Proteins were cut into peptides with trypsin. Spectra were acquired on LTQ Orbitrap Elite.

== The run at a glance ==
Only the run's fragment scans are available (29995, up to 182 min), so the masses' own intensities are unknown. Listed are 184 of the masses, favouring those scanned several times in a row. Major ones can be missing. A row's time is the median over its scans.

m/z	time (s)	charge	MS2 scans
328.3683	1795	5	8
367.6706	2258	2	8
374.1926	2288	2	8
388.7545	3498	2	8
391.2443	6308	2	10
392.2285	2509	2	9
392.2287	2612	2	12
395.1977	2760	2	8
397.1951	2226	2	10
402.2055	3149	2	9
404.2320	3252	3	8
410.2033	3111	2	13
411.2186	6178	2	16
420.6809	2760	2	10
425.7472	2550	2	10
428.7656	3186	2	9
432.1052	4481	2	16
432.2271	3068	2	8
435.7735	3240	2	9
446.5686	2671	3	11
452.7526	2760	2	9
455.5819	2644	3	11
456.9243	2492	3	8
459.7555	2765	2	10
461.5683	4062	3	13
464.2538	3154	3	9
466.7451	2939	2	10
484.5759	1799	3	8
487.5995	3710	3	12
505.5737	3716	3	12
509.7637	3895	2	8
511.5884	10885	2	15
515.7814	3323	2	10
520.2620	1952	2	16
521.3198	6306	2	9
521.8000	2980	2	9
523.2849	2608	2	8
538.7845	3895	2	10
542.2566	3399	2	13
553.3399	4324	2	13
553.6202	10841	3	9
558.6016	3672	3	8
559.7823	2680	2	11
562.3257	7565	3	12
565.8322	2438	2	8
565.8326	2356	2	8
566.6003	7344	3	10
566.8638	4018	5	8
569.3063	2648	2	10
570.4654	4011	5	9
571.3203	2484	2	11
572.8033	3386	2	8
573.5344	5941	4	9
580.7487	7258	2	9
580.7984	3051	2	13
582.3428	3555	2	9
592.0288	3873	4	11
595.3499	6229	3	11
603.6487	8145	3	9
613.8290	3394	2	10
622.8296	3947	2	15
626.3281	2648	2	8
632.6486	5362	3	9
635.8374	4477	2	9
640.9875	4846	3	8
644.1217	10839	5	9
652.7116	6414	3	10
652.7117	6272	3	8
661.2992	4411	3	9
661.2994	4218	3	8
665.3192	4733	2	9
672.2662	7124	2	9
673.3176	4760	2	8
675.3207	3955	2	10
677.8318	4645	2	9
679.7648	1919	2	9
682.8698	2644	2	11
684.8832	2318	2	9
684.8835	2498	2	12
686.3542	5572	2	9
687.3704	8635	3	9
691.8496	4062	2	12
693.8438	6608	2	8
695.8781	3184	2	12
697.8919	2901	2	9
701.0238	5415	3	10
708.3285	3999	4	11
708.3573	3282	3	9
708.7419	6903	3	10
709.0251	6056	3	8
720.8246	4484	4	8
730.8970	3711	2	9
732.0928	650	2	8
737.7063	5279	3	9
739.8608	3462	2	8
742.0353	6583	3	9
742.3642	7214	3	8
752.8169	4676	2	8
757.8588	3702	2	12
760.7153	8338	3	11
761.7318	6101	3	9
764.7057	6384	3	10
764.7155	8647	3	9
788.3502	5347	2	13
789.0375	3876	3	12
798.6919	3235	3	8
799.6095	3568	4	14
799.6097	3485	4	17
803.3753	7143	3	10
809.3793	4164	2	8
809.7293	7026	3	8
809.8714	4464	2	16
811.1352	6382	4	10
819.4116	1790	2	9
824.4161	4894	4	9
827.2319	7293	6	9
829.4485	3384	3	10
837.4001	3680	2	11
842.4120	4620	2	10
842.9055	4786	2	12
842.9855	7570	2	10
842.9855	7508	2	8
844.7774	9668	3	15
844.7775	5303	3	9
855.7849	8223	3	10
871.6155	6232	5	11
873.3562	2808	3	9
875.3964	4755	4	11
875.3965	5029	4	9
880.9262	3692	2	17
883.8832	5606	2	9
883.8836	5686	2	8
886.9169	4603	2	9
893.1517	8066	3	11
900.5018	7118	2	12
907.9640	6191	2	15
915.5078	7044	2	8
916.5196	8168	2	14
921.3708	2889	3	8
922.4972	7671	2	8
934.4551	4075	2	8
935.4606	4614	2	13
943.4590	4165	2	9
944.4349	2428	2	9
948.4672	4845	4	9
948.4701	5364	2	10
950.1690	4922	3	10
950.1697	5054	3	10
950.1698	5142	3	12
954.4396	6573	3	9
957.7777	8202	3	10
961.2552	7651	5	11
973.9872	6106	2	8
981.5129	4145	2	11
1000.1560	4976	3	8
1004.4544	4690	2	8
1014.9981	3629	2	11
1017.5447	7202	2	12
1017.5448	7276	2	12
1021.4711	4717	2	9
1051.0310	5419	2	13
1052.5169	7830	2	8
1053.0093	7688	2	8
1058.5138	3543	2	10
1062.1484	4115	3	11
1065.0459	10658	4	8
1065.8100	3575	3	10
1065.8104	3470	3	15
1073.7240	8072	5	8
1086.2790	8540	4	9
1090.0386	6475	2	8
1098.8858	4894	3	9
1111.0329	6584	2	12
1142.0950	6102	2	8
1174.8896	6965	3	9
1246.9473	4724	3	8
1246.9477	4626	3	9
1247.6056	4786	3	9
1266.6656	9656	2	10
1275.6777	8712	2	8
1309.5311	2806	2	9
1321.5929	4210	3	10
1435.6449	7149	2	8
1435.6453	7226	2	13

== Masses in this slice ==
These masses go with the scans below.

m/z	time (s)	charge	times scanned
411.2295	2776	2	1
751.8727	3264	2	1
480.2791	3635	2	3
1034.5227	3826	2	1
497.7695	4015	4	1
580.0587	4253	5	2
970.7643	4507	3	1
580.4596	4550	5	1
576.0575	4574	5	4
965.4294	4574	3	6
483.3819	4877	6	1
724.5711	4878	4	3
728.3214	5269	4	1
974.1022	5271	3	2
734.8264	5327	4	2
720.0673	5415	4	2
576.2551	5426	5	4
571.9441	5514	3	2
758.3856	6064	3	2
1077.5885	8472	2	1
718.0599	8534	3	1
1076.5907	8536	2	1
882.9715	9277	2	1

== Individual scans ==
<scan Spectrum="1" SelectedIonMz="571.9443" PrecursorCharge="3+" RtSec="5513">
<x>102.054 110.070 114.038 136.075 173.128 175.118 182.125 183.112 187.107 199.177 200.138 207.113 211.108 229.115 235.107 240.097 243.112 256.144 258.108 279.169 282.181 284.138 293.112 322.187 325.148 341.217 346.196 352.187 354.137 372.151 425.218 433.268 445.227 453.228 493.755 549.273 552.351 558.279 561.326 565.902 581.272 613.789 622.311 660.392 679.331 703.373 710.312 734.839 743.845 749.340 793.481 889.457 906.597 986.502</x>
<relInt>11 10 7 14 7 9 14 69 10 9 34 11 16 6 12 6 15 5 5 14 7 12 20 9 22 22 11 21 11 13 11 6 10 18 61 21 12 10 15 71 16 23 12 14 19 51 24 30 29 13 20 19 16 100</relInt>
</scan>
Explained peaks: y1 at 175.118, y2 at 322.187, y3 at 453.228, y5 at 703.373, y5^2+ at 352.187, y6 at 889.457, y6^2+ at 445.227, y7 at 986.502, y7^2+ at 493.755, y8^2+ at 558.279, y9^2+ at 622.311, y10^2+ at 679.331, y11^2+ at 743.845, y8-18^2+ at 549.273, y9-17^2+ at 613.789, y11-18^2+ at 734.839, b2-17 at 211.108, b5-18 at 581.272, b6-18 at 710.312, a2 at 200.138, int QE-18 at 240.097, int PW-28 at 256.144, int QE at 258.108, int PW at 284.138, int ENQ at 372.151, imm(E) at 102.054, imm(H) at 110.070
Interpretation: QVENQEPWHLMFR
Match confidence: confident

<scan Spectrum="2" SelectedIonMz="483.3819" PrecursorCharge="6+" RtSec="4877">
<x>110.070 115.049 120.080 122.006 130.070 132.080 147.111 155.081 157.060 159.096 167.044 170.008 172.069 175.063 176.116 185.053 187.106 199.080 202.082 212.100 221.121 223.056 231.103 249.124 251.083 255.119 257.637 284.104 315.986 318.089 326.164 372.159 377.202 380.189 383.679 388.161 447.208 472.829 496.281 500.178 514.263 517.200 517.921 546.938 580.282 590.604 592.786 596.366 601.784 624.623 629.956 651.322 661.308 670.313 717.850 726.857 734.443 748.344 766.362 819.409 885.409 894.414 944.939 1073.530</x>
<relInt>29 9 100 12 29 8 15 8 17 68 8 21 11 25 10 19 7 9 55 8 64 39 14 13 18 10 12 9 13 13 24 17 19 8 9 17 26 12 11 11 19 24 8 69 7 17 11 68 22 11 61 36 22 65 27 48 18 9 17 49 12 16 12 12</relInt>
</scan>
Explained peaks: y1 at 147.111, y3 at 377.202, y4 at 514.263, y4^2+ at 257.637, y5 at 651.322, y5^2+ at 326.164, y6 at 766.362, y6^2+ at 383.679, y9 at 1073.530, y10^2+ at 601.784, y11^2+ at 670.313, y11^3+ at 447.208, y12^2+ at 726.857, y13^3+ at 517.921, y14^3+ at 546.938, y15^2+ at 894.414, y16^2+ at 944.939, b2 at 202.082, b3 at 388.161, b4 at 517.200, y2-17^2+ at 130.070, y4-17^2+ at 249.124, y6-18 at 748.344, y7-18 at 885.409, y10-18^2+ at 592.786, y11-18^2+ at 661.308, y12-18^2+ at 717.850, b2-17 at 185.053, b4-17 at 500.178, int SV at 187.106, imm(H) at 110.070, imm(F) at 120.080
Interpretation: SNWEAGNTFTC(mmts)SVLHEGLHN(deam)HHTEK
Match confidence: confident

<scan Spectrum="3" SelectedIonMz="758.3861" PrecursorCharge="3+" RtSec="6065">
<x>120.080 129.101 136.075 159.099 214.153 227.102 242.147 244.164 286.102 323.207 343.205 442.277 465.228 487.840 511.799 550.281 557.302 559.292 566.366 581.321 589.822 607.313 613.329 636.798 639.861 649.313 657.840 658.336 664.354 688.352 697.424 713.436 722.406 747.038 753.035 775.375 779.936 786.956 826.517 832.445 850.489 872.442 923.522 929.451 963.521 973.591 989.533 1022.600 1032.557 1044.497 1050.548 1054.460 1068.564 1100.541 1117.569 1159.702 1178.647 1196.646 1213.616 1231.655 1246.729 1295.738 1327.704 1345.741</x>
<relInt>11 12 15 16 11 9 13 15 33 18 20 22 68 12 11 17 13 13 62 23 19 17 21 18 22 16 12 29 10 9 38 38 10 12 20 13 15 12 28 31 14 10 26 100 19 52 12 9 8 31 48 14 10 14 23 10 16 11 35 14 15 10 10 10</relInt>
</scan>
Explained peaks: y3 at 343.205, y4 at 442.277, y5 at 557.302, y6 at 688.352, y7 at 775.375, y9 at 929.451, y9^2+ at 465.228, b2 at 242.147, b6 at 832.445, b9 at 1117.569, b9^2+ at 559.292, b7-17 at 872.442, b9-17 at 1100.541, b9-18^2+ at 550.281, b10-17 at 1213.616, b10-17^2+ at 607.313, a2 at 214.153, imm(F) at 120.080
Interpretation: QIFKEWGVEINPGSMDVPAR
Match confidence: fairly confident

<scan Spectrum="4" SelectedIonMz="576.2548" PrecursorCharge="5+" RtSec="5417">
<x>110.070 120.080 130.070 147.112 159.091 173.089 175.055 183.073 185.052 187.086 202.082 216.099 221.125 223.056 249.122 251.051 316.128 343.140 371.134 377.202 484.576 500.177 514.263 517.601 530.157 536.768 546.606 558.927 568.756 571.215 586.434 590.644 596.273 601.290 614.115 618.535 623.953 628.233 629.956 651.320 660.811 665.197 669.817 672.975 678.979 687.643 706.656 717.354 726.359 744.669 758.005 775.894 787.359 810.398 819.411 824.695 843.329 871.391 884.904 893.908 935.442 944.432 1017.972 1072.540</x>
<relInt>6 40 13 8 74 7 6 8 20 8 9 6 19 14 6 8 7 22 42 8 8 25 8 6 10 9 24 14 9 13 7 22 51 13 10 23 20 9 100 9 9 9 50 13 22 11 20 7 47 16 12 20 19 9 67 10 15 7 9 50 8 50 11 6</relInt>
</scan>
Relative to scan 2, this peptide measures about 18.01 Da lighter. Recurring here: scan 2's y1, y3, y4 and y5.
Explained peaks: y1 at 147.112, y3 at 377.202, y4 at 514.263, y5 at 651.320, y9^2+ at 536.768, y10^2+ at 601.290, y11^2+ at 669.817, y12^2+ at 726.359, y12^3+ at 484.576, y13^2+ at 775.894, y13^3+ at 517.601, y14^2+ at 819.411, y14^3+ at 546.606, y15^2+ at 893.908, y15^3+ at 596.273, y16^2+ at 944.432, y16^3+ at 629.956, y17^2+ at 1017.972, y17^3+ at 678.979, b2 at 185.052, b3 at 371.134, b4 at 500.177, b5 at 571.215, b6 at 628.233, b8 at 843.329, y2-17^2+ at 130.070, y4-17^2+ at 249.122, y11-18^2+ at 660.811, y12-18^2+ at 717.354, y14-18^2+ at 810.398, y15-18^2+ at 884.904, a3 at 343.140, int NT at 216.099, int TC(mmts)-28 at 223.056, int TC(mmts) at 251.051, int WE at 316.128, imm(H) at 110.070, imm(F) at 120.080, imm(W) at 159.091
Interpretation: SN(-nh3)WEAGNTFTC(mmts)SVLHEGLHNHHTEK
Match confidence: leaning

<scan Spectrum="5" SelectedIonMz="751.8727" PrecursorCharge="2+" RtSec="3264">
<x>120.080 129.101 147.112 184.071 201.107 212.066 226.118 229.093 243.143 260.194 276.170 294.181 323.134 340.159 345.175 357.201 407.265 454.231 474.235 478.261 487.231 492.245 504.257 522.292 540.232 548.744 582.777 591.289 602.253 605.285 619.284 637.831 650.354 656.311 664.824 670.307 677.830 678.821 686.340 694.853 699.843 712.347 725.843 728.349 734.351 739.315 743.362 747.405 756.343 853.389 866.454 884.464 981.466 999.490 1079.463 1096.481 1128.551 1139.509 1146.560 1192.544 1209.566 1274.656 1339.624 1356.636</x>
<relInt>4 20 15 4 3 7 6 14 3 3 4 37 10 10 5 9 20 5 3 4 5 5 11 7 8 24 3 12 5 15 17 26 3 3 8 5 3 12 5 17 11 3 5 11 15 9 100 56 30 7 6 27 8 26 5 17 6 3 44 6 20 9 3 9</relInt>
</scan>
Explained peaks: y1 at 147.112, y2 at 294.181, y3 at 407.265, y4 at 522.292, y5 at 650.354, y6 at 747.405, y7 at 884.464, y8 at 999.490, y9 at 1146.560, y10 at 1274.656, y10^2+ at 637.831, y11^2+ at 694.853, b2 at 229.093, b4 at 504.257, b5 at 619.284, b6 at 756.343, b7 at 853.389, b9 at 1096.481, b9^2+ at 548.744, b10 at 1209.566, b10^2+ at 605.285, b11 at 1356.636, b11^2+ at 678.821, y1-18 at 129.101, y2-18 at 276.170, y7-18 at 866.454, y9-18 at 1128.551, y11-17^2+ at 686.340, b2-17 at 212.066, b3-17 at 340.159, b4-17 at 487.231, b5-17 at 602.253, b6-17 at 739.315, b9-17 at 1079.463, b9-17^2+ at 540.232, b10-17 at 1192.544, b11-17^2+ at 670.307, a5 at 591.289, a6 at 728.349, p-17^2+ at 743.362, int PQ at 226.118, int NK at 243.143, int PQDI at 454.231, imm(F) at 120.080
Interpretation: NNKFDHPQDIFK
Match confidence: confident

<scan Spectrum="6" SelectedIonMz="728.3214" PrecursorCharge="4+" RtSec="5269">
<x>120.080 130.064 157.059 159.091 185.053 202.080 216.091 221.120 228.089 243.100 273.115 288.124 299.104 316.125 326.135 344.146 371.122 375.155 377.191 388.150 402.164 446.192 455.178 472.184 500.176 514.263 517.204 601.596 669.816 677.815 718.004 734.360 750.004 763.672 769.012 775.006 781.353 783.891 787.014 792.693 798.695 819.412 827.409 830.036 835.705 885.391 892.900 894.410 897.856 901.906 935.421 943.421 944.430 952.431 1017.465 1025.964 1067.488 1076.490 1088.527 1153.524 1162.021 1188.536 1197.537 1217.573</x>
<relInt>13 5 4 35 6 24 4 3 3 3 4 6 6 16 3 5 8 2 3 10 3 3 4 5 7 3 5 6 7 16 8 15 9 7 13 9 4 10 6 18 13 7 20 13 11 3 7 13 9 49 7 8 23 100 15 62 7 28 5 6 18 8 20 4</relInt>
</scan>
Explained peaks: y4 at 514.263, y6 at 781.353, y9 at 1088.527, y10 at 1217.573, y11^2+ at 677.815, y12^2+ at 734.360, y13^2+ at 783.891, y14^2+ at 827.409, y15^2+ at 901.906, y16^2+ at 952.431, y17^2+ at 1025.964, y18^2+ at 1076.490, y20^2+ at 1162.021, y21^2+ at 1197.537, y21^3+ at 798.695, b2 at 202.080, b4 at 517.204, y15-18^2+ at 892.900, y16-18^2+ at 943.421, y18-18^2+ at 1067.488, y21-18^2+ at 1188.536, b2-17 at 185.053, b4-17 at 500.176, imm(F) at 120.080, imm(W) at 159.091
Interpretation: SNWEAGNTFTC(mmts)SVLHEGLHNH(ox)HTEK
Match confidence: tentative
Could also be: SNWEAGNTFTC(mmts)SVLHEGLH(ox)NHHTEK (doubtful); SNWEAGNTFTC(mmts)SVLHEGLHNHH(ox)TEK (doubtful)

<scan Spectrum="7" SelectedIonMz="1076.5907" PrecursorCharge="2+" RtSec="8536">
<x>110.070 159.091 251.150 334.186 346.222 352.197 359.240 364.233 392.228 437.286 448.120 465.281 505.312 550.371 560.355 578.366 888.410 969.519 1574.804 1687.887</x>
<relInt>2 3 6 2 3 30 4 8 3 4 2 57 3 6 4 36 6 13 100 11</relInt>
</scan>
Explained peaks: y3 at 359.240, y14 at 1574.804, y15 at 1687.887, y17^2+ at 969.519, b3 at 352.197, b4 at 465.281, b5 at 578.366, b3-18 at 334.186, b5-18 at 560.355, a4 at 437.286, a5 at 550.371, int IH at 251.150, int IHL at 364.233, imm(H) at 110.070
Interpretation: TIHLIPQLC(mmts)QLTGLTDAIR
Match confidence: fairly confident

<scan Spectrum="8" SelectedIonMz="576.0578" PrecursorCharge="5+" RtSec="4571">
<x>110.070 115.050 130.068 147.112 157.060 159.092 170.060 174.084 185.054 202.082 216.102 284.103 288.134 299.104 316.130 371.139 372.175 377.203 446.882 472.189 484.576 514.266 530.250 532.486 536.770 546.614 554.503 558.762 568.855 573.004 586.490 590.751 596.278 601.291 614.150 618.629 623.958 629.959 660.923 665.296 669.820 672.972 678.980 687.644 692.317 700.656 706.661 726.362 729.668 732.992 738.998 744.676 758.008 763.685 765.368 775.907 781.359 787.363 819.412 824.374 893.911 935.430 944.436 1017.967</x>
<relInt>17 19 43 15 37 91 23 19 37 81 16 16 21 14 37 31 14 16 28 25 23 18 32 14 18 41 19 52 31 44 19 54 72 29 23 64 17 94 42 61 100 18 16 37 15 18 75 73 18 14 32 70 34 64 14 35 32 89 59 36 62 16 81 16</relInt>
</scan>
Explained peaks: y1 at 147.112, y3 at 377.203, y4 at 514.266, y6 at 765.368, y9^2+ at 536.770, y10^2+ at 601.291, y11^2+ at 669.820, y11^3+ at 446.882, y12^2+ at 726.362, y12^3+ at 484.576, y14^2+ at 819.412, y14^3+ at 546.614, y15^2+ at 893.911, y15^3+ at 596.278, y16^2+ at 944.436, y16^3+ at 629.959, y17^2+ at 1017.967, y17^3+ at 678.980, y18^3+ at 706.661, y19^3+ at 744.676, y20^3+ at 763.685, y21^3+ at 787.363, b2 at 202.082, y2-17^2+ at 130.068, y16-18^2+ at 935.430, b2-17 at 185.054, b3-17 at 371.139, int WE-28 at 288.134, int WE at 316.130, imm(H) at 110.070, imm(W) at 159.092
Interpretation: SNWEAGNT(-h2o)FTC(mmts)SVLHEGLHNHHTEK
Match confidence: tentative
Could also be: SNWE(-h2o)AGNTFTC(mmts)SVLHEGLHNHHTEK (tentative)

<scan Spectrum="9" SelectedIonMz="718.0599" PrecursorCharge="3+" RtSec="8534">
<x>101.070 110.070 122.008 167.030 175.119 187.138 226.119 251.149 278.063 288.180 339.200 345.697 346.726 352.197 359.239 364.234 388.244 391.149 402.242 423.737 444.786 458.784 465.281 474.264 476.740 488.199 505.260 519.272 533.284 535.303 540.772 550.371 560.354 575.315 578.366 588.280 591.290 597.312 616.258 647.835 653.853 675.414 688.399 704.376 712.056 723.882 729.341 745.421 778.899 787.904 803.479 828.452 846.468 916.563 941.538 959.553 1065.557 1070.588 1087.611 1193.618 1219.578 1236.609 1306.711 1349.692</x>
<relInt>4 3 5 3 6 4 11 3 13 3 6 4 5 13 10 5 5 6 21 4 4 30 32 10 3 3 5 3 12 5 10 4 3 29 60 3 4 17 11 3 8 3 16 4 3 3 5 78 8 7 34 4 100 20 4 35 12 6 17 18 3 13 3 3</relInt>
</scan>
Same neutral mass as scan 7, in a different charge state and at about the same time. The peaks in common include scan 7's b3, b4, b5 and y3.
Explained peaks: y1 at 175.119, y3 at 359.239, y4 at 474.264, y5 at 575.315, y6 at 688.399, y7 at 745.421, y8 at 846.468, y8^2+ at 423.737, y9 at 959.553, y10 at 1087.611, y11 at 1236.609, y12 at 1349.692, y14^2+ at 787.904, b3 at 352.197, b4 at 465.281, b5 at 578.366, b6 at 675.414, b7 at 803.479, b7^2+ at 402.242, b8 at 916.563, b8^2+ at 458.784, b9 at 1065.557, b9^2+ at 533.284, b10 at 1193.618, b10^2+ at 597.312, b11 at 1306.711, b11^2+ at 653.853, b12^2+ at 704.376, y8-18 at 828.452, y9-18 at 941.538, y10-17 at 1070.588, y10-18^2+ at 535.303, y11-17 at 1219.578, y14-18^2+ at 778.899, b5-18 at 560.354, b13-18^2+ at 723.882, a5 at 550.371, p-18^3+ at 712.056, int PQ at 226.119, int IH at 251.149, int C(mmts)Q at 278.063, int IPQ at 339.200, int IHL at 364.234, int QLC(mmts) at 391.149, int PQLC(mmts) at 488.199, int PQLC(mmts)Q at 616.258, int PQLC(mmts)QL at 729.341, imm(Q) at 101.070, imm(H) at 110.070
Interpretation: TIHLIPQLC(mmts)QLTGLTDAIR
Match confidence: confident

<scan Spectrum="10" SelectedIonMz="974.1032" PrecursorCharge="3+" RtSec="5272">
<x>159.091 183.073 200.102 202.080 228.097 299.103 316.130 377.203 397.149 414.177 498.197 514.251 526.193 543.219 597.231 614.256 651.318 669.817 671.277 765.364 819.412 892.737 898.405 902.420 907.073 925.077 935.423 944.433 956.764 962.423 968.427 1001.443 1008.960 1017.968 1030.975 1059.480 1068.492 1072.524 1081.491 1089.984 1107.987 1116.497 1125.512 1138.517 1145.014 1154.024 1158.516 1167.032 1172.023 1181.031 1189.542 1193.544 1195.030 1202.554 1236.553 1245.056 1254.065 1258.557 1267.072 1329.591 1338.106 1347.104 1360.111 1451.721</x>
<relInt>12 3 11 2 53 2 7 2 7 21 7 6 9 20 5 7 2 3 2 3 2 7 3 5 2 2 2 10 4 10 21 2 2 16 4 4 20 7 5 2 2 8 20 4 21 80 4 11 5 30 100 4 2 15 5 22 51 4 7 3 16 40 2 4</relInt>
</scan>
Explained peaks: y3 at 377.203, y5 at 651.318, y6 at 765.364, y7 at 902.420, y9 at 1072.524, y11^2+ at 669.817, y12 at 1451.721, y14^2+ at 819.412, y16^2+ at 944.433, y17^2+ at 1017.968, y18^2+ at 1068.492, y19^2+ at 1125.512, y20^2+ at 1154.024, y21^2+ at 1189.542, y22^2+ at 1254.065, y23^2+ at 1347.104, y23^3+ at 898.405, b2 at 228.097, b3 at 414.177, b4 at 543.219, b5 at 614.256, b6 at 671.277, y16-18^2+ at 935.423, y17-18^2+ at 1008.960, y18-18^2+ at 1059.480, y20-18^2+ at 1145.014, y21-17^2+ at 1181.031, y22-18^2+ at 1245.056, y23-18^2+ at 1338.106, b3-17 at 397.149, b4-17 at 526.193, b5-17 at 597.231, a2 at 200.102, p-17^3+ at 968.427, int WE at 316.130, imm(W) at 159.091
Interpretation: (+26)-SNWEAGNTFTC(mmts)SVLHEGLHNHHTEK
Match confidence: tentative

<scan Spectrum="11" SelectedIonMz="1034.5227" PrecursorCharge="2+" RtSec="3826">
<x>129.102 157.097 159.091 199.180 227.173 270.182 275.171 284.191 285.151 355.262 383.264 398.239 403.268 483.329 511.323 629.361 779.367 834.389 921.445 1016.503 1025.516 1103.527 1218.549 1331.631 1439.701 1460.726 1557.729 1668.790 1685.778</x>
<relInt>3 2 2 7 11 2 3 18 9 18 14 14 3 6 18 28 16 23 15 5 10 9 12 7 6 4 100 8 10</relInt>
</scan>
Explained peaks: y2 at 275.171, y3 at 403.268, y5 at 629.361, y9 at 1103.527, y10 at 1218.549, y11 at 1331.631, y13 at 1557.729, y13^2+ at 779.367, y14 at 1685.778, y16^2+ at 921.445, b2 at 227.173, b3 at 284.191, b4 at 383.264, b5 at 511.323, b13 at 1439.701, y1-18 at 129.102, y14-17 at 1668.790, y14-18^2+ at 834.389, a2 at 199.180, a5 at 483.329, p-18^2+ at 1025.516, int GV at 157.097, int IGV at 270.182, int IGVQ at 398.239
Interpretation: LIGVQPEIDTEEDPEKQK
Match confidence: confident

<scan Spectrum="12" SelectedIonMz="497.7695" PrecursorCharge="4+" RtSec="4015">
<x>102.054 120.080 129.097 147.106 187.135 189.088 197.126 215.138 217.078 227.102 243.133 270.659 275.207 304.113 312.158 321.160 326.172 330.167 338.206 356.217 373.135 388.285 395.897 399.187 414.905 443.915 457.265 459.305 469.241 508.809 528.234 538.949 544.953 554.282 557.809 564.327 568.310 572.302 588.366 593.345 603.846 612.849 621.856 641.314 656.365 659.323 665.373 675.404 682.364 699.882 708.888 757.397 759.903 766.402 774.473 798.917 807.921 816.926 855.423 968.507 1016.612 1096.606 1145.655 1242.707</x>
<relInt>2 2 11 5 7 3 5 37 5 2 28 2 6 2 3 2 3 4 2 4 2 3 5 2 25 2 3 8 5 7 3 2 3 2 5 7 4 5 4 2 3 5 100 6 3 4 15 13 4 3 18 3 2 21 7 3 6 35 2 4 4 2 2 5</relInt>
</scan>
Explained peaks: y2 at 275.207, y5 at 588.366, y6 at 675.404, y6^2+ at 338.206, y7 at 774.473, y8 at 1016.612, y8^2+ at 508.809, y9 at 1145.655, y10 at 1242.707, y10^2+ at 621.856, y10^3+ at 414.905, y11^2+ at 665.373, y11^3+ at 443.915, y12^2+ at 708.888, y13^2+ at 766.402, y14^2+ at 816.926, y14^3+ at 544.953, b2 at 243.133, b3 at 356.217, b4 at 457.265, b6 at 659.323, y9-18^2+ at 564.327, y10-18^2+ at 612.849, y11-18^2+ at 656.365, y12-18^2+ at 699.882, y13-18^2+ at 757.397, y14-18^2+ at 807.921, b5-18 at 554.282, b6-18 at 641.314, a2 at 215.138, int PE at 227.102, int TDS at 304.113, int ITD-18 at 312.158, int ITD at 330.167, int PEK(gg) at 469.241, int PEK(gg)V at 568.310, imm(E) at 102.054
Interpretation: LEITDSSPEK(gg)VSEALKK
Match confidence: fairly confident

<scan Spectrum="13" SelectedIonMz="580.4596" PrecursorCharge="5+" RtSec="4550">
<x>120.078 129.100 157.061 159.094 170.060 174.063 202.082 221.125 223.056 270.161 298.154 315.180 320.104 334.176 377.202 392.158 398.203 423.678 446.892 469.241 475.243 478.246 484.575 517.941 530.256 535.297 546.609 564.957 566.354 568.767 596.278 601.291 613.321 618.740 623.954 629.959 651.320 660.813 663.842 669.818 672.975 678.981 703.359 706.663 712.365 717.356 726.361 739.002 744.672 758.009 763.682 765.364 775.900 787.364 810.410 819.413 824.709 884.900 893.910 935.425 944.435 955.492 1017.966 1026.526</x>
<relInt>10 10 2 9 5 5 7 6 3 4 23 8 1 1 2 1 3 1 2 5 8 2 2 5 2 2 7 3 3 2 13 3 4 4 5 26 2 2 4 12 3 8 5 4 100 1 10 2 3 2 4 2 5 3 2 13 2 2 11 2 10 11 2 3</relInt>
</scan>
Against scan 2, the neutral mass is about 3.01 Da heavier. Shared peaks include scan 2's b2, y3 and y5.
Explained peaks: y3 at 377.202, y5 at 651.320, y6 at 765.364, y10^2+ at 601.291, y11^2+ at 669.818, y12^2+ at 726.361, y12^3+ at 484.575, y13^2+ at 775.900, y14^2+ at 819.413, y14^3+ at 546.609, y15^2+ at 893.910, y15^3+ at 596.278, y16^2+ at 944.435, y16^3+ at 629.959, y17^2+ at 1017.966, y17^3+ at 678.981, b2 at 202.082, b3 at 392.158, y11-18^2+ at 660.813, y12-18^2+ at 717.356, y14-18^2+ at 810.410, y15-18^2+ at 884.900, y16-18^2+ at 935.425, imm(F) at 120.078, imm(W) at 159.094
Interpretation: SNW(kyn)EAGNTFTC(mmts)SVLHEGLHNHHTEK
Match confidence: fairly confident

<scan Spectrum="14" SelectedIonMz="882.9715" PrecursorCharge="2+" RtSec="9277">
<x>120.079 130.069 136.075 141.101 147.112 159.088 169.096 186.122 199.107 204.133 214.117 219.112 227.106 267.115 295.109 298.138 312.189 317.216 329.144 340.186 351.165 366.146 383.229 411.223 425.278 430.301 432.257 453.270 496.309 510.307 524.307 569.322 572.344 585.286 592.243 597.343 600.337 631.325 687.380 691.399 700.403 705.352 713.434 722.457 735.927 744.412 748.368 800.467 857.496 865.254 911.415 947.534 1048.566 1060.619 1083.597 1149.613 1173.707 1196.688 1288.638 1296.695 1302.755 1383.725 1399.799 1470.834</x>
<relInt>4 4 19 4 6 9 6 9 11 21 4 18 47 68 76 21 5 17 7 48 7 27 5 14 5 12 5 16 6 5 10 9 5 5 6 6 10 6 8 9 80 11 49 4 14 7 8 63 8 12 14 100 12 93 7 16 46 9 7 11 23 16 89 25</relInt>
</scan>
Explained peaks: y1 at 147.112, y2 at 204.133, y3 at 317.216, y4 at 430.301, y6 at 713.434, y7 at 800.467, y8 at 947.534, y9 at 1060.619, y10 at 1173.707, y11 at 1302.755, y12 at 1399.799, y12^2+ at 700.403, y13 at 1470.834, y13^2+ at 735.927, b2 at 295.109, b3 at 366.146, b5 at 592.243, y2-18 at 186.122, y12-18^2+ at 691.399, a2 at 267.115, int AP-28 at 141.101, int AP at 169.096, int APE at 298.138, int PEI at 340.186, int APEI at 411.223, int PEIL at 453.270, int PWLL at 510.307, int PEILF at 600.337, imm(F) at 120.079, imm(Y) at 136.075
Interpretation: YMAPEILFSPWLLGK
Match confidence: confident

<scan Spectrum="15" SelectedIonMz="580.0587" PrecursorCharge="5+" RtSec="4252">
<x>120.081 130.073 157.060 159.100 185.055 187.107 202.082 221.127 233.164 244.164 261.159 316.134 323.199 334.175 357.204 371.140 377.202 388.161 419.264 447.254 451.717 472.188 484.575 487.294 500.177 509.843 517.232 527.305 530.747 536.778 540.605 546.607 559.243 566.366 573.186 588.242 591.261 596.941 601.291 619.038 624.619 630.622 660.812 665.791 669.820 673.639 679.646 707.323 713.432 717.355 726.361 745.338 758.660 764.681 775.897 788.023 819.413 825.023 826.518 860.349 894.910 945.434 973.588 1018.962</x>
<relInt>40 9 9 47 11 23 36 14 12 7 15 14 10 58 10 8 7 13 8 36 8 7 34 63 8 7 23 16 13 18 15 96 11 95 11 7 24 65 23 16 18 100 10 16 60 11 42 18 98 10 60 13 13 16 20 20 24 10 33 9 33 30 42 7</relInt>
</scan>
Compared with scan 2, the neutral mass is about 1.01 Da heavier. Recurring here: scan 2's b2, b3 and y3. Moved by the same mass, divided by the ion's charge: scan 2's y15^2+ to 894.910, y16^2+ to 945.434.
Explained peaks: y3 at 377.202, y7^2+ at 451.717, y10^2+ at 601.291, y11^2+ at 669.820, y12^2+ at 726.361, y12^3+ at 484.575, y13^2+ at 775.897, y14^2+ at 819.413, y14^3+ at 546.607, y15^2+ at 894.910, y15^3+ at 596.941, y16^2+ at 945.434, y16^3+ at 630.622, y17^2+ at 1018.962, y17^3+ at 679.646, b2 at 202.082, b3 at 388.161, b5 at 588.242, b8 at 860.349, y11-18^2+ at 660.812, y12-18^2+ at 717.355, b2-17 at 185.055, b3-17 at 371.140, b4-17 at 500.177, int SV at 187.107, imm(F) at 120.081
Interpretation: SNWEAGNTFTC(triox)SVLHEGLHNHHTEK
Match confidence: fairly confident

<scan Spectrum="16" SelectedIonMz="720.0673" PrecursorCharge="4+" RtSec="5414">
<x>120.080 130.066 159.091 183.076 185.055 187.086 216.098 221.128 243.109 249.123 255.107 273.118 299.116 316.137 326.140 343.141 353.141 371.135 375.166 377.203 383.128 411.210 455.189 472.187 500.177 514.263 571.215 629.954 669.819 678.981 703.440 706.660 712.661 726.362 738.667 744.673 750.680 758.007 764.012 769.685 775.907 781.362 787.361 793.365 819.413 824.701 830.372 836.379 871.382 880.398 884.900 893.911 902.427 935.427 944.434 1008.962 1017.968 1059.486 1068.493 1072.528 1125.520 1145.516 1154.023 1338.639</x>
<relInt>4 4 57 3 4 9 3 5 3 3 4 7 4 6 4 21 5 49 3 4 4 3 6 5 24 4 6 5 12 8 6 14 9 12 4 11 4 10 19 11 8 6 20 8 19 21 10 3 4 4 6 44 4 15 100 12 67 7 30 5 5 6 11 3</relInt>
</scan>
Relative to scan 15, this peptide measures about 19.02 Da lighter. The peaks in common include scan 15's y3, y11^2+, y12^2+ and y14^2+.
Explained peaks: y3 at 377.203, y4 at 514.263, y7 at 902.427, y9 at 1072.528, y11 at 1338.639, y11^2+ at 669.819, y12^2+ at 726.362, y14^2+ at 819.413, y15^2+ at 893.911, y16^2+ at 944.434, y16^3+ at 629.954, y17^2+ at 1017.968, y17^3+ at 678.981, y18^2+ at 1068.493, y18^3+ at 712.661, y19^2+ at 1125.520, y19^3+ at 750.680, y20^2+ at 1154.023, y20^3+ at 769.685, y21^3+ at 793.365, y22^3+ at 836.379, b2 at 185.055, b3 at 371.135, b4 at 500.177, b5 at 571.215, y2-17^2+ at 130.066, y4-17^2+ at 249.123, y15-18^2+ at 884.900, y16-18^2+ at 935.427, y17-18^2+ at 1008.962, y18-18^2+ at 1059.486, y20-17^2+ at 1145.516, a3 at 343.141, a4 at 472.187, int NT at 216.098, int AGN at 243.109, int GNT-18 at 255.107, int GNT at 273.118, imm(F) at 120.080, imm(W) at 159.091
Interpretation: SN(-nh3)WEAGNTFTC(mmts)SVLHEGLHNHHTEK
Match confidence: leaning

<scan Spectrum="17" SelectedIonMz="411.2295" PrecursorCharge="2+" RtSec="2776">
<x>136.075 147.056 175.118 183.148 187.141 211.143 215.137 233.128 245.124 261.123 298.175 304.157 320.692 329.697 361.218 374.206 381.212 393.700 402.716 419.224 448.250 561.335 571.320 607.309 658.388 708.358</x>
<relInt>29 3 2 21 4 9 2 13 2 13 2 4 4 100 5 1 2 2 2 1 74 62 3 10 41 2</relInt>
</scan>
Explained peaks: y1 at 175.118, y3 at 361.218, y4 at 448.250, y5 at 561.335, y6 at 658.388, y6^2+ at 329.697, b2 at 261.123, b3 at 374.206, y2-17 at 245.124, y6-18^2+ at 320.692, a2 at 233.128, p-17^2+ at 402.716, int PI-28 at 183.148, int PI at 211.143, int PIS at 298.175, imm(Y) at 136.075
Interpretation: YPISVSR
Match confidence: confident

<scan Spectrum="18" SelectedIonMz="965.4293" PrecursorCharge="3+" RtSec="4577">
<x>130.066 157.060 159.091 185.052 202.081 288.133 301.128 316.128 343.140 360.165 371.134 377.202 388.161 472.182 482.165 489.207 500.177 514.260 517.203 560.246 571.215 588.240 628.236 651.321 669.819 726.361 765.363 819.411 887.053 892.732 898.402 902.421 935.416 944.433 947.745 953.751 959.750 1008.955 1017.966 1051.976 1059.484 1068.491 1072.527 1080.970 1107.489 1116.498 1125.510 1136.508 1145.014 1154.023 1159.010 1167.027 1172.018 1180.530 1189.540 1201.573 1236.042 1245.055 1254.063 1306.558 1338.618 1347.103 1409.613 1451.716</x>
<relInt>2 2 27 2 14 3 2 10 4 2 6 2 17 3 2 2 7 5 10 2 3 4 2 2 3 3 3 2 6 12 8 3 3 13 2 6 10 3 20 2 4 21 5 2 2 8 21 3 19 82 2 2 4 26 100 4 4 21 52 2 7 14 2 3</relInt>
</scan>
Against scan 2, the neutral mass is about 0.98 Da lighter. The peaks in common include that scan's b2, b3, b4, y3, y4 and y5. Shifted by that mass, divided by the ion's charge: scan 2's y6 to 765.363, y9 to 1072.527, y11^2+ to 669.819, y12^2+ to 726.361, y16^2+ to 944.433.
Explained peaks: y3 at 377.202, y4 at 514.260, y5 at 651.321, y6 at 765.363, y7 at 902.421, y9 at 1072.527, y10 at 1201.573, y11 at 1338.618, y11^2+ at 669.819, y12 at 1451.716, y12^2+ at 726.361, y14^2+ at 819.411, y16^2+ at 944.433, y17^2+ at 1017.966, y18^2+ at 1068.491, y19^2+ at 1125.510, y20^2+ at 1154.023, y21^2+ at 1189.540, y22^2+ at 1254.063, y23^2+ at 1347.103, y23^3+ at 898.402, b2 at 202.081, b3 at 388.161, b4 at 517.203, b5 at 588.240, y2-17^2+ at 130.066, y17-18^2+ at 1008.955, y18-18^2+ at 1059.484, y19-18^2+ at 1116.498, y20-18^2+ at 1145.014, y21-18^2+ at 1180.530, y22-18^2+ at 1245.055, b3-17 at 371.134, b4-17 at 500.177, b5-17 at 571.215, b6-17 at 628.236, a3 at 360.165, a4 at 489.207, a5 at 560.246, p-17^3+ at 959.750, int WE-28 at 288.133, int NW at 301.128, int WE at 316.128, imm(W) at 159.091
Interpretation: SNWEAGNTFTC(mmts)SVLHEGLHNHHTEK
Match confidence: confident

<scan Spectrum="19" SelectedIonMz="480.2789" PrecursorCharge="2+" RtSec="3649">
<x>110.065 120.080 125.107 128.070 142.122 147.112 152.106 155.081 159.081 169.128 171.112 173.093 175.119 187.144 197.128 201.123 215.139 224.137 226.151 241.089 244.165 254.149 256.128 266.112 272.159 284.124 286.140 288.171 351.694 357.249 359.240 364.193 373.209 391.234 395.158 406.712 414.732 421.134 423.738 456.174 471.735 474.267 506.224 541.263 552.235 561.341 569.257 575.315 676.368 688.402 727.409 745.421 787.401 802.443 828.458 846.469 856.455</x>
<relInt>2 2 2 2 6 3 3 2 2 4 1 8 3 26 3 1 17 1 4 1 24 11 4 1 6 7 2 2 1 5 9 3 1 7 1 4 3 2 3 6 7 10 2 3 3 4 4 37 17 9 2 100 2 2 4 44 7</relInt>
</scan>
Relative to scan 9, the neutral mass is about 1192.61 Da lighter. Recurring here: that scan's y1, y3, y4, y5, y6, y7, y8 and y8^2+.
Explained peaks: y1 at 175.119, y3 at 359.240, y4 at 474.267, y5 at 575.315, y6 at 688.402, y7 at 745.421, y7^2+ at 373.209, y8 at 846.469, y8^2+ at 423.738, b2 at 215.139, b3 at 272.159, y7-18 at 727.409, y8-18 at 828.458, y8-18^2+ at 414.732, b2-18 at 197.128, b3-18 at 254.149, a2 at 187.144, a3 at 244.165, int GL at 171.112
Interpretation: LTGLTDAIR
Match confidence: confident

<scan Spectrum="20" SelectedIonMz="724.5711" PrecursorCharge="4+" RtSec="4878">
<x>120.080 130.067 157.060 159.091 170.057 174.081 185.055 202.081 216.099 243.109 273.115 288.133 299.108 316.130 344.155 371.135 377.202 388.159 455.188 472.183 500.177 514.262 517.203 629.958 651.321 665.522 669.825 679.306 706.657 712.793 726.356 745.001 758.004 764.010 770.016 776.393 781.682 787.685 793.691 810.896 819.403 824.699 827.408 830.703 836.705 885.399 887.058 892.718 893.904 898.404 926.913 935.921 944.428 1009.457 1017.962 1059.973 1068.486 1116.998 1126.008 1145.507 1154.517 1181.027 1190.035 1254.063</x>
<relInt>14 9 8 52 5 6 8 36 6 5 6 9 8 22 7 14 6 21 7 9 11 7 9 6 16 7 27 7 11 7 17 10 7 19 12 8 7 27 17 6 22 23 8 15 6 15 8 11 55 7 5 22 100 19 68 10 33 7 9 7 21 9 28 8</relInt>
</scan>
Same neutral mass as scan 2, at another charge and at about the same time. A modification may sit on another residue here, which would move the fragments between the two sites. The peaks in common include scan 2's b2, b3, b4, y3, y4 and y5.
Explained peaks: y3 at 377.202, y4 at 514.262, y5 at 651.321, y11^2+ at 669.825, y12^2+ at 726.356, y14^2+ at 819.403, y15^2+ at 893.904, y16^2+ at 944.428, y16^3+ at 629.958, y17^2+ at 1017.962, y18^2+ at 1068.486, y19^2+ at 1126.008, y20^2+ at 1154.517, y20^3+ at 770.016, y21^2+ at 1190.035, y21^3+ at 793.691, y22^3+ at 836.705, b2 at 202.081, b3 at 388.159, b4 at 517.203, y2-17^2+ at 130.067, y7-17 at 885.399, y14-17^2+ at 810.896, y16-17^2+ at 935.921, y17-17^2+ at 1009.457, y18-17^2+ at 1059.973, y19-18^2+ at 1116.998, y20-18^2+ at 1145.507, y21-18^2+ at 1181.027, b2-17 at 185.055, b3-17 at 371.135, b4-17 at 500.177, int WE-28 at 288.133, int WE at 316.130, imm(F) at 120.080, imm(W) at 159.091
Interpretation: SNWEAGN(deam)TFTC(mmts)SVLHEGLHNHHTEK
Match confidence: fairly confident

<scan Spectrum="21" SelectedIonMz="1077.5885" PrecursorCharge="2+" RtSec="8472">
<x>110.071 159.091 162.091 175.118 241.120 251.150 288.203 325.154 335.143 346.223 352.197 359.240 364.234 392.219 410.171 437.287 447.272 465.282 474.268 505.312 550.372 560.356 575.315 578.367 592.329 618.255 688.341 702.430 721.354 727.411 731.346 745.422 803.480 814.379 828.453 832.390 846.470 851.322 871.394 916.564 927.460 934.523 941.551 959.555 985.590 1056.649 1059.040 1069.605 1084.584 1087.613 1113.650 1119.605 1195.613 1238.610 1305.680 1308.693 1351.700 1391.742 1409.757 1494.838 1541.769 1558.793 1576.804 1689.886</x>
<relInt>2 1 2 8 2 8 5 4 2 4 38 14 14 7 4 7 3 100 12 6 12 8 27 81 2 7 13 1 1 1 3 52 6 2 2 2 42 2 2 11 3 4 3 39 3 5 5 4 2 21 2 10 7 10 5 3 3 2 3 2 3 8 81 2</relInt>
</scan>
Compared with scan 7, the neutral mass is about 2.00 Da heavier. The peaks in common include scan 7's b3, b4, b5 and y3. Moved by the same mass: that scan's y14 to 1576.804, y15 to 1689.886.
Explained peaks: y1 at 175.118, y2 at 288.203, y3 at 359.240, y4 at 474.268, y5 at 575.315, y7 at 745.422, y8 at 846.470, y9 at 959.555, y10 at 1087.613, y11 at 1238.610, y12 at 1351.700, y14 at 1576.804, y15 at 1689.886, b3 at 352.197, b4 at 465.282, b5 at 578.367, b7 at 803.480, b8 at 916.564, b10 at 1195.613, b11 at 1308.693, b12 at 1409.757, y7-18 at 727.411, y8-18 at 828.453, y9-18 at 941.551, y10-18 at 1069.605, y14-18 at 1558.793, b4-18 at 447.272, b5-18 at 560.356, b12-18 at 1391.742, a4 at 437.287, a5 at 550.372, int IH at 251.150, int IHL at 364.234, int PQLC(triox)Q at 618.255, imm(H) at 110.071
Interpretation: TIHLIPQLC(triox)QLTGLTDAIR
Match confidence: fairly confident

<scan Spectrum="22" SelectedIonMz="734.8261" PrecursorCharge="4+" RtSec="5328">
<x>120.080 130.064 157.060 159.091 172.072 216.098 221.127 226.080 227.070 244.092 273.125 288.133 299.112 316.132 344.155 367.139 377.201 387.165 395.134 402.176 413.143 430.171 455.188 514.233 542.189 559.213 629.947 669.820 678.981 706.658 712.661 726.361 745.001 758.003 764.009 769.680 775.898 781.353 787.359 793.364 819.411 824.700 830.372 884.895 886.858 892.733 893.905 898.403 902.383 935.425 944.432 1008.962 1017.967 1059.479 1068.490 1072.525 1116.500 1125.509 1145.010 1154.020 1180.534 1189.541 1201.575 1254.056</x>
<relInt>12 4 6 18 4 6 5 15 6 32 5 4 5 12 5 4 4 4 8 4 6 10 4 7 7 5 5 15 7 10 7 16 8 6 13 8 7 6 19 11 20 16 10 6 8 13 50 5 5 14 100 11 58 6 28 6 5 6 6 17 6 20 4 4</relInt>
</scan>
Compared with scan 18, this peptide measures about 42.01 Da heavier. Recurring here: scan 18's y16^2+, y17^2+, y18^2+, y19^2+, y20^2+, y21^2+, y22^2+ and y23^3+. Shifted by that mass: that scan's b2 to 244.092, b3 to 430.171, b4 to 559.213.
Explained peaks: y3 at 377.201, y9 at 1072.525, y10 at 1201.575, y11^2+ at 669.820, y12^2+ at 726.361, y13^2+ at 775.898, y14^2+ at 819.411, y15^2+ at 893.905, y16^2+ at 944.432, y17^2+ at 1017.967, y17^3+ at 678.981, y18^2+ at 1068.490, y18^3+ at 712.661, y19^2+ at 1125.509, y20^2+ at 1154.020, y20^3+ at 769.680, y21^2+ at 1189.541, y21^3+ at 793.364, y22^2+ at 1254.056, y23^3+ at 898.403, b2 at 244.092, b3 at 430.171, b4 at 559.213, y15-18^2+ at 884.895, y16-18^2+ at 935.425, y17-18^2+ at 1008.962, y18-18^2+ at 1059.479, y19-18^2+ at 1116.500, y20-18^2+ at 1145.010, y21-18^2+ at 1180.534, b2-18 at 226.080, b3-17 at 413.143, b4-17 at 542.189, a2 at 216.098, a3 at 402.176, int GN at 172.072, int AGNT at 344.155, int WEA at 387.165, imm(F) at 120.080, imm(W) at 159.091
Interpretation: (ac)-SNWEAGNTFTC(mmts)SVLHEGLHNHHTEK
Match confidence: leaning

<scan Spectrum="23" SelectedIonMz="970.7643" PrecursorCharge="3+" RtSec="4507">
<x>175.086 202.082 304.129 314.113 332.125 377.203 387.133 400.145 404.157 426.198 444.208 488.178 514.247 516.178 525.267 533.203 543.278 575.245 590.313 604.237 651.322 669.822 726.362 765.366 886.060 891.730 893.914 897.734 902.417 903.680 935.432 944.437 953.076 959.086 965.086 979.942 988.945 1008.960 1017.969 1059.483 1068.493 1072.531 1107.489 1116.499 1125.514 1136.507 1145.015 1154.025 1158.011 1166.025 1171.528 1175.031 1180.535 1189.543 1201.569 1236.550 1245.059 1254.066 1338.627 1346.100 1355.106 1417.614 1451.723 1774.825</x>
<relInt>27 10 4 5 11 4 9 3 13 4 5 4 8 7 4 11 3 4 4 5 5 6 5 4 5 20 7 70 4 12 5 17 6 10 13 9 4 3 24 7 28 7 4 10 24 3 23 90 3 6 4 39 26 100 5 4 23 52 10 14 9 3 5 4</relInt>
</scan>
Relative to scan 18, the neutral mass is about 16.01 Da heavier. Recurring here: that scan's y12^2+, y16^2+, y17^2+, y18^2+, y19^2+, y20^2+, y21^2+ and y22^2+. Shifted by that mass, divided by the ion's charge: scan 18's b3 to 404.157, b4 to 533.203, b5 to 604.237, y23^2+ to 1355.106.
Explained peaks: y3 at 377.203, y5 at 651.322, y6 at 765.366, y7 at 902.417, y9 at 1072.531, y10 at 1201.569, y11 at 1338.627, y11^2+ at 669.822, y12 at 1451.723, y12^2+ at 726.362, y15^2+ at 893.914, y16^2+ at 944.437, y17^2+ at 1017.969, y18^2+ at 1068.493, y19^2+ at 1125.514, y20^2+ at 1154.025, y21^2+ at 1189.543, y22^2+ at 1254.066, y23^2+ at 1355.106, b2 at 202.082, b3 at 404.157, b4 at 533.203, b5 at 604.237, y16-18^2+ at 935.432, y17-18^2+ at 1008.960, y18-18^2+ at 1059.483, y20-18^2+ at 1145.015, y21-18^2+ at 1180.535, y22-18^2+ at 1245.059, y23-18^2+ at 1346.100, b3-17 at 387.133, b4-17 at 516.178, p-17^3+ at 965.086, int W(ox)E-28 at 304.129, int W(ox)E-18 at 314.113, int W(ox)E at 332.125
Interpretation: SNW(ox)EAGNTFTC(mmts)SVLHEGLHNHHTEK
Match confidence: fairly confident

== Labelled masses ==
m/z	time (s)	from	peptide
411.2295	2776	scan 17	YPISVSR
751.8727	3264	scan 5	NNKFDHPQDIFK
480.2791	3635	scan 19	LTGLTDAIR
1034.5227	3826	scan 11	LIGVQPEIDTEEDPEKQK
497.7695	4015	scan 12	LEITDSSPEK(gg)VSEALKK
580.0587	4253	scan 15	SNWEAGNTFTC(triox)SVLHEGLHNHHTEK
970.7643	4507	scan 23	SNW(ox)EAGNTFTC(mmts)SVLHEGLHNHHTEK
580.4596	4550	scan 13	SNW(kyn)EAGNTFTC(mmts)SVLHEGLHNHHTEK
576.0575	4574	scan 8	SNWEAGNT(-h2o)FTC(mmts)SVLHEGLHNHHTEK (only a guess)
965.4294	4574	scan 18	SNWEAGNTFTC(mmts)SVLHEGLHNHHTEK
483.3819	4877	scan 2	SNWEAGNTFTC(mmts)SVLHEGLHN(deam)HHTEK
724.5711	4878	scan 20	SNWEAGN(deam)TFTC(mmts)SVLHEGLHNHHTEK
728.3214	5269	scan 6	SNWEAGNTFTC(mmts)SVLHEGLHNH(ox)HTEK (only a guess)
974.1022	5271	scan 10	(+26)-SNWEAGNTFTC(mmts)SVLHEGLHNHHTEK (only a guess)
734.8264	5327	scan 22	(ac)-SNWEAGNTFTC(mmts)SVLHEGLHNHHTEK (uncertain)
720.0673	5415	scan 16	SN(-nh3)WEAGNTFTC(mmts)SVLHEGLHNHHTEK (uncertain)
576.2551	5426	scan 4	SN(-nh3)WEAGNTFTC(mmts)SVLHEGLHNHHTEK (uncertain)
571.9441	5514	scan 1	QVENQEPWHLMFR
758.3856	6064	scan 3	QIFKEWGVEINPGSMDVPAR
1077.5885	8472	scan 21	TIHLIPQLC(triox)QLTGLTDAIR
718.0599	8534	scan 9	TIHLIPQLC(mmts)QLTGLTDAIR
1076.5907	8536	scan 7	TIHLIPQLC(mmts)QLTGLTDAIR
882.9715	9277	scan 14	YMAPEILFSPWLLGK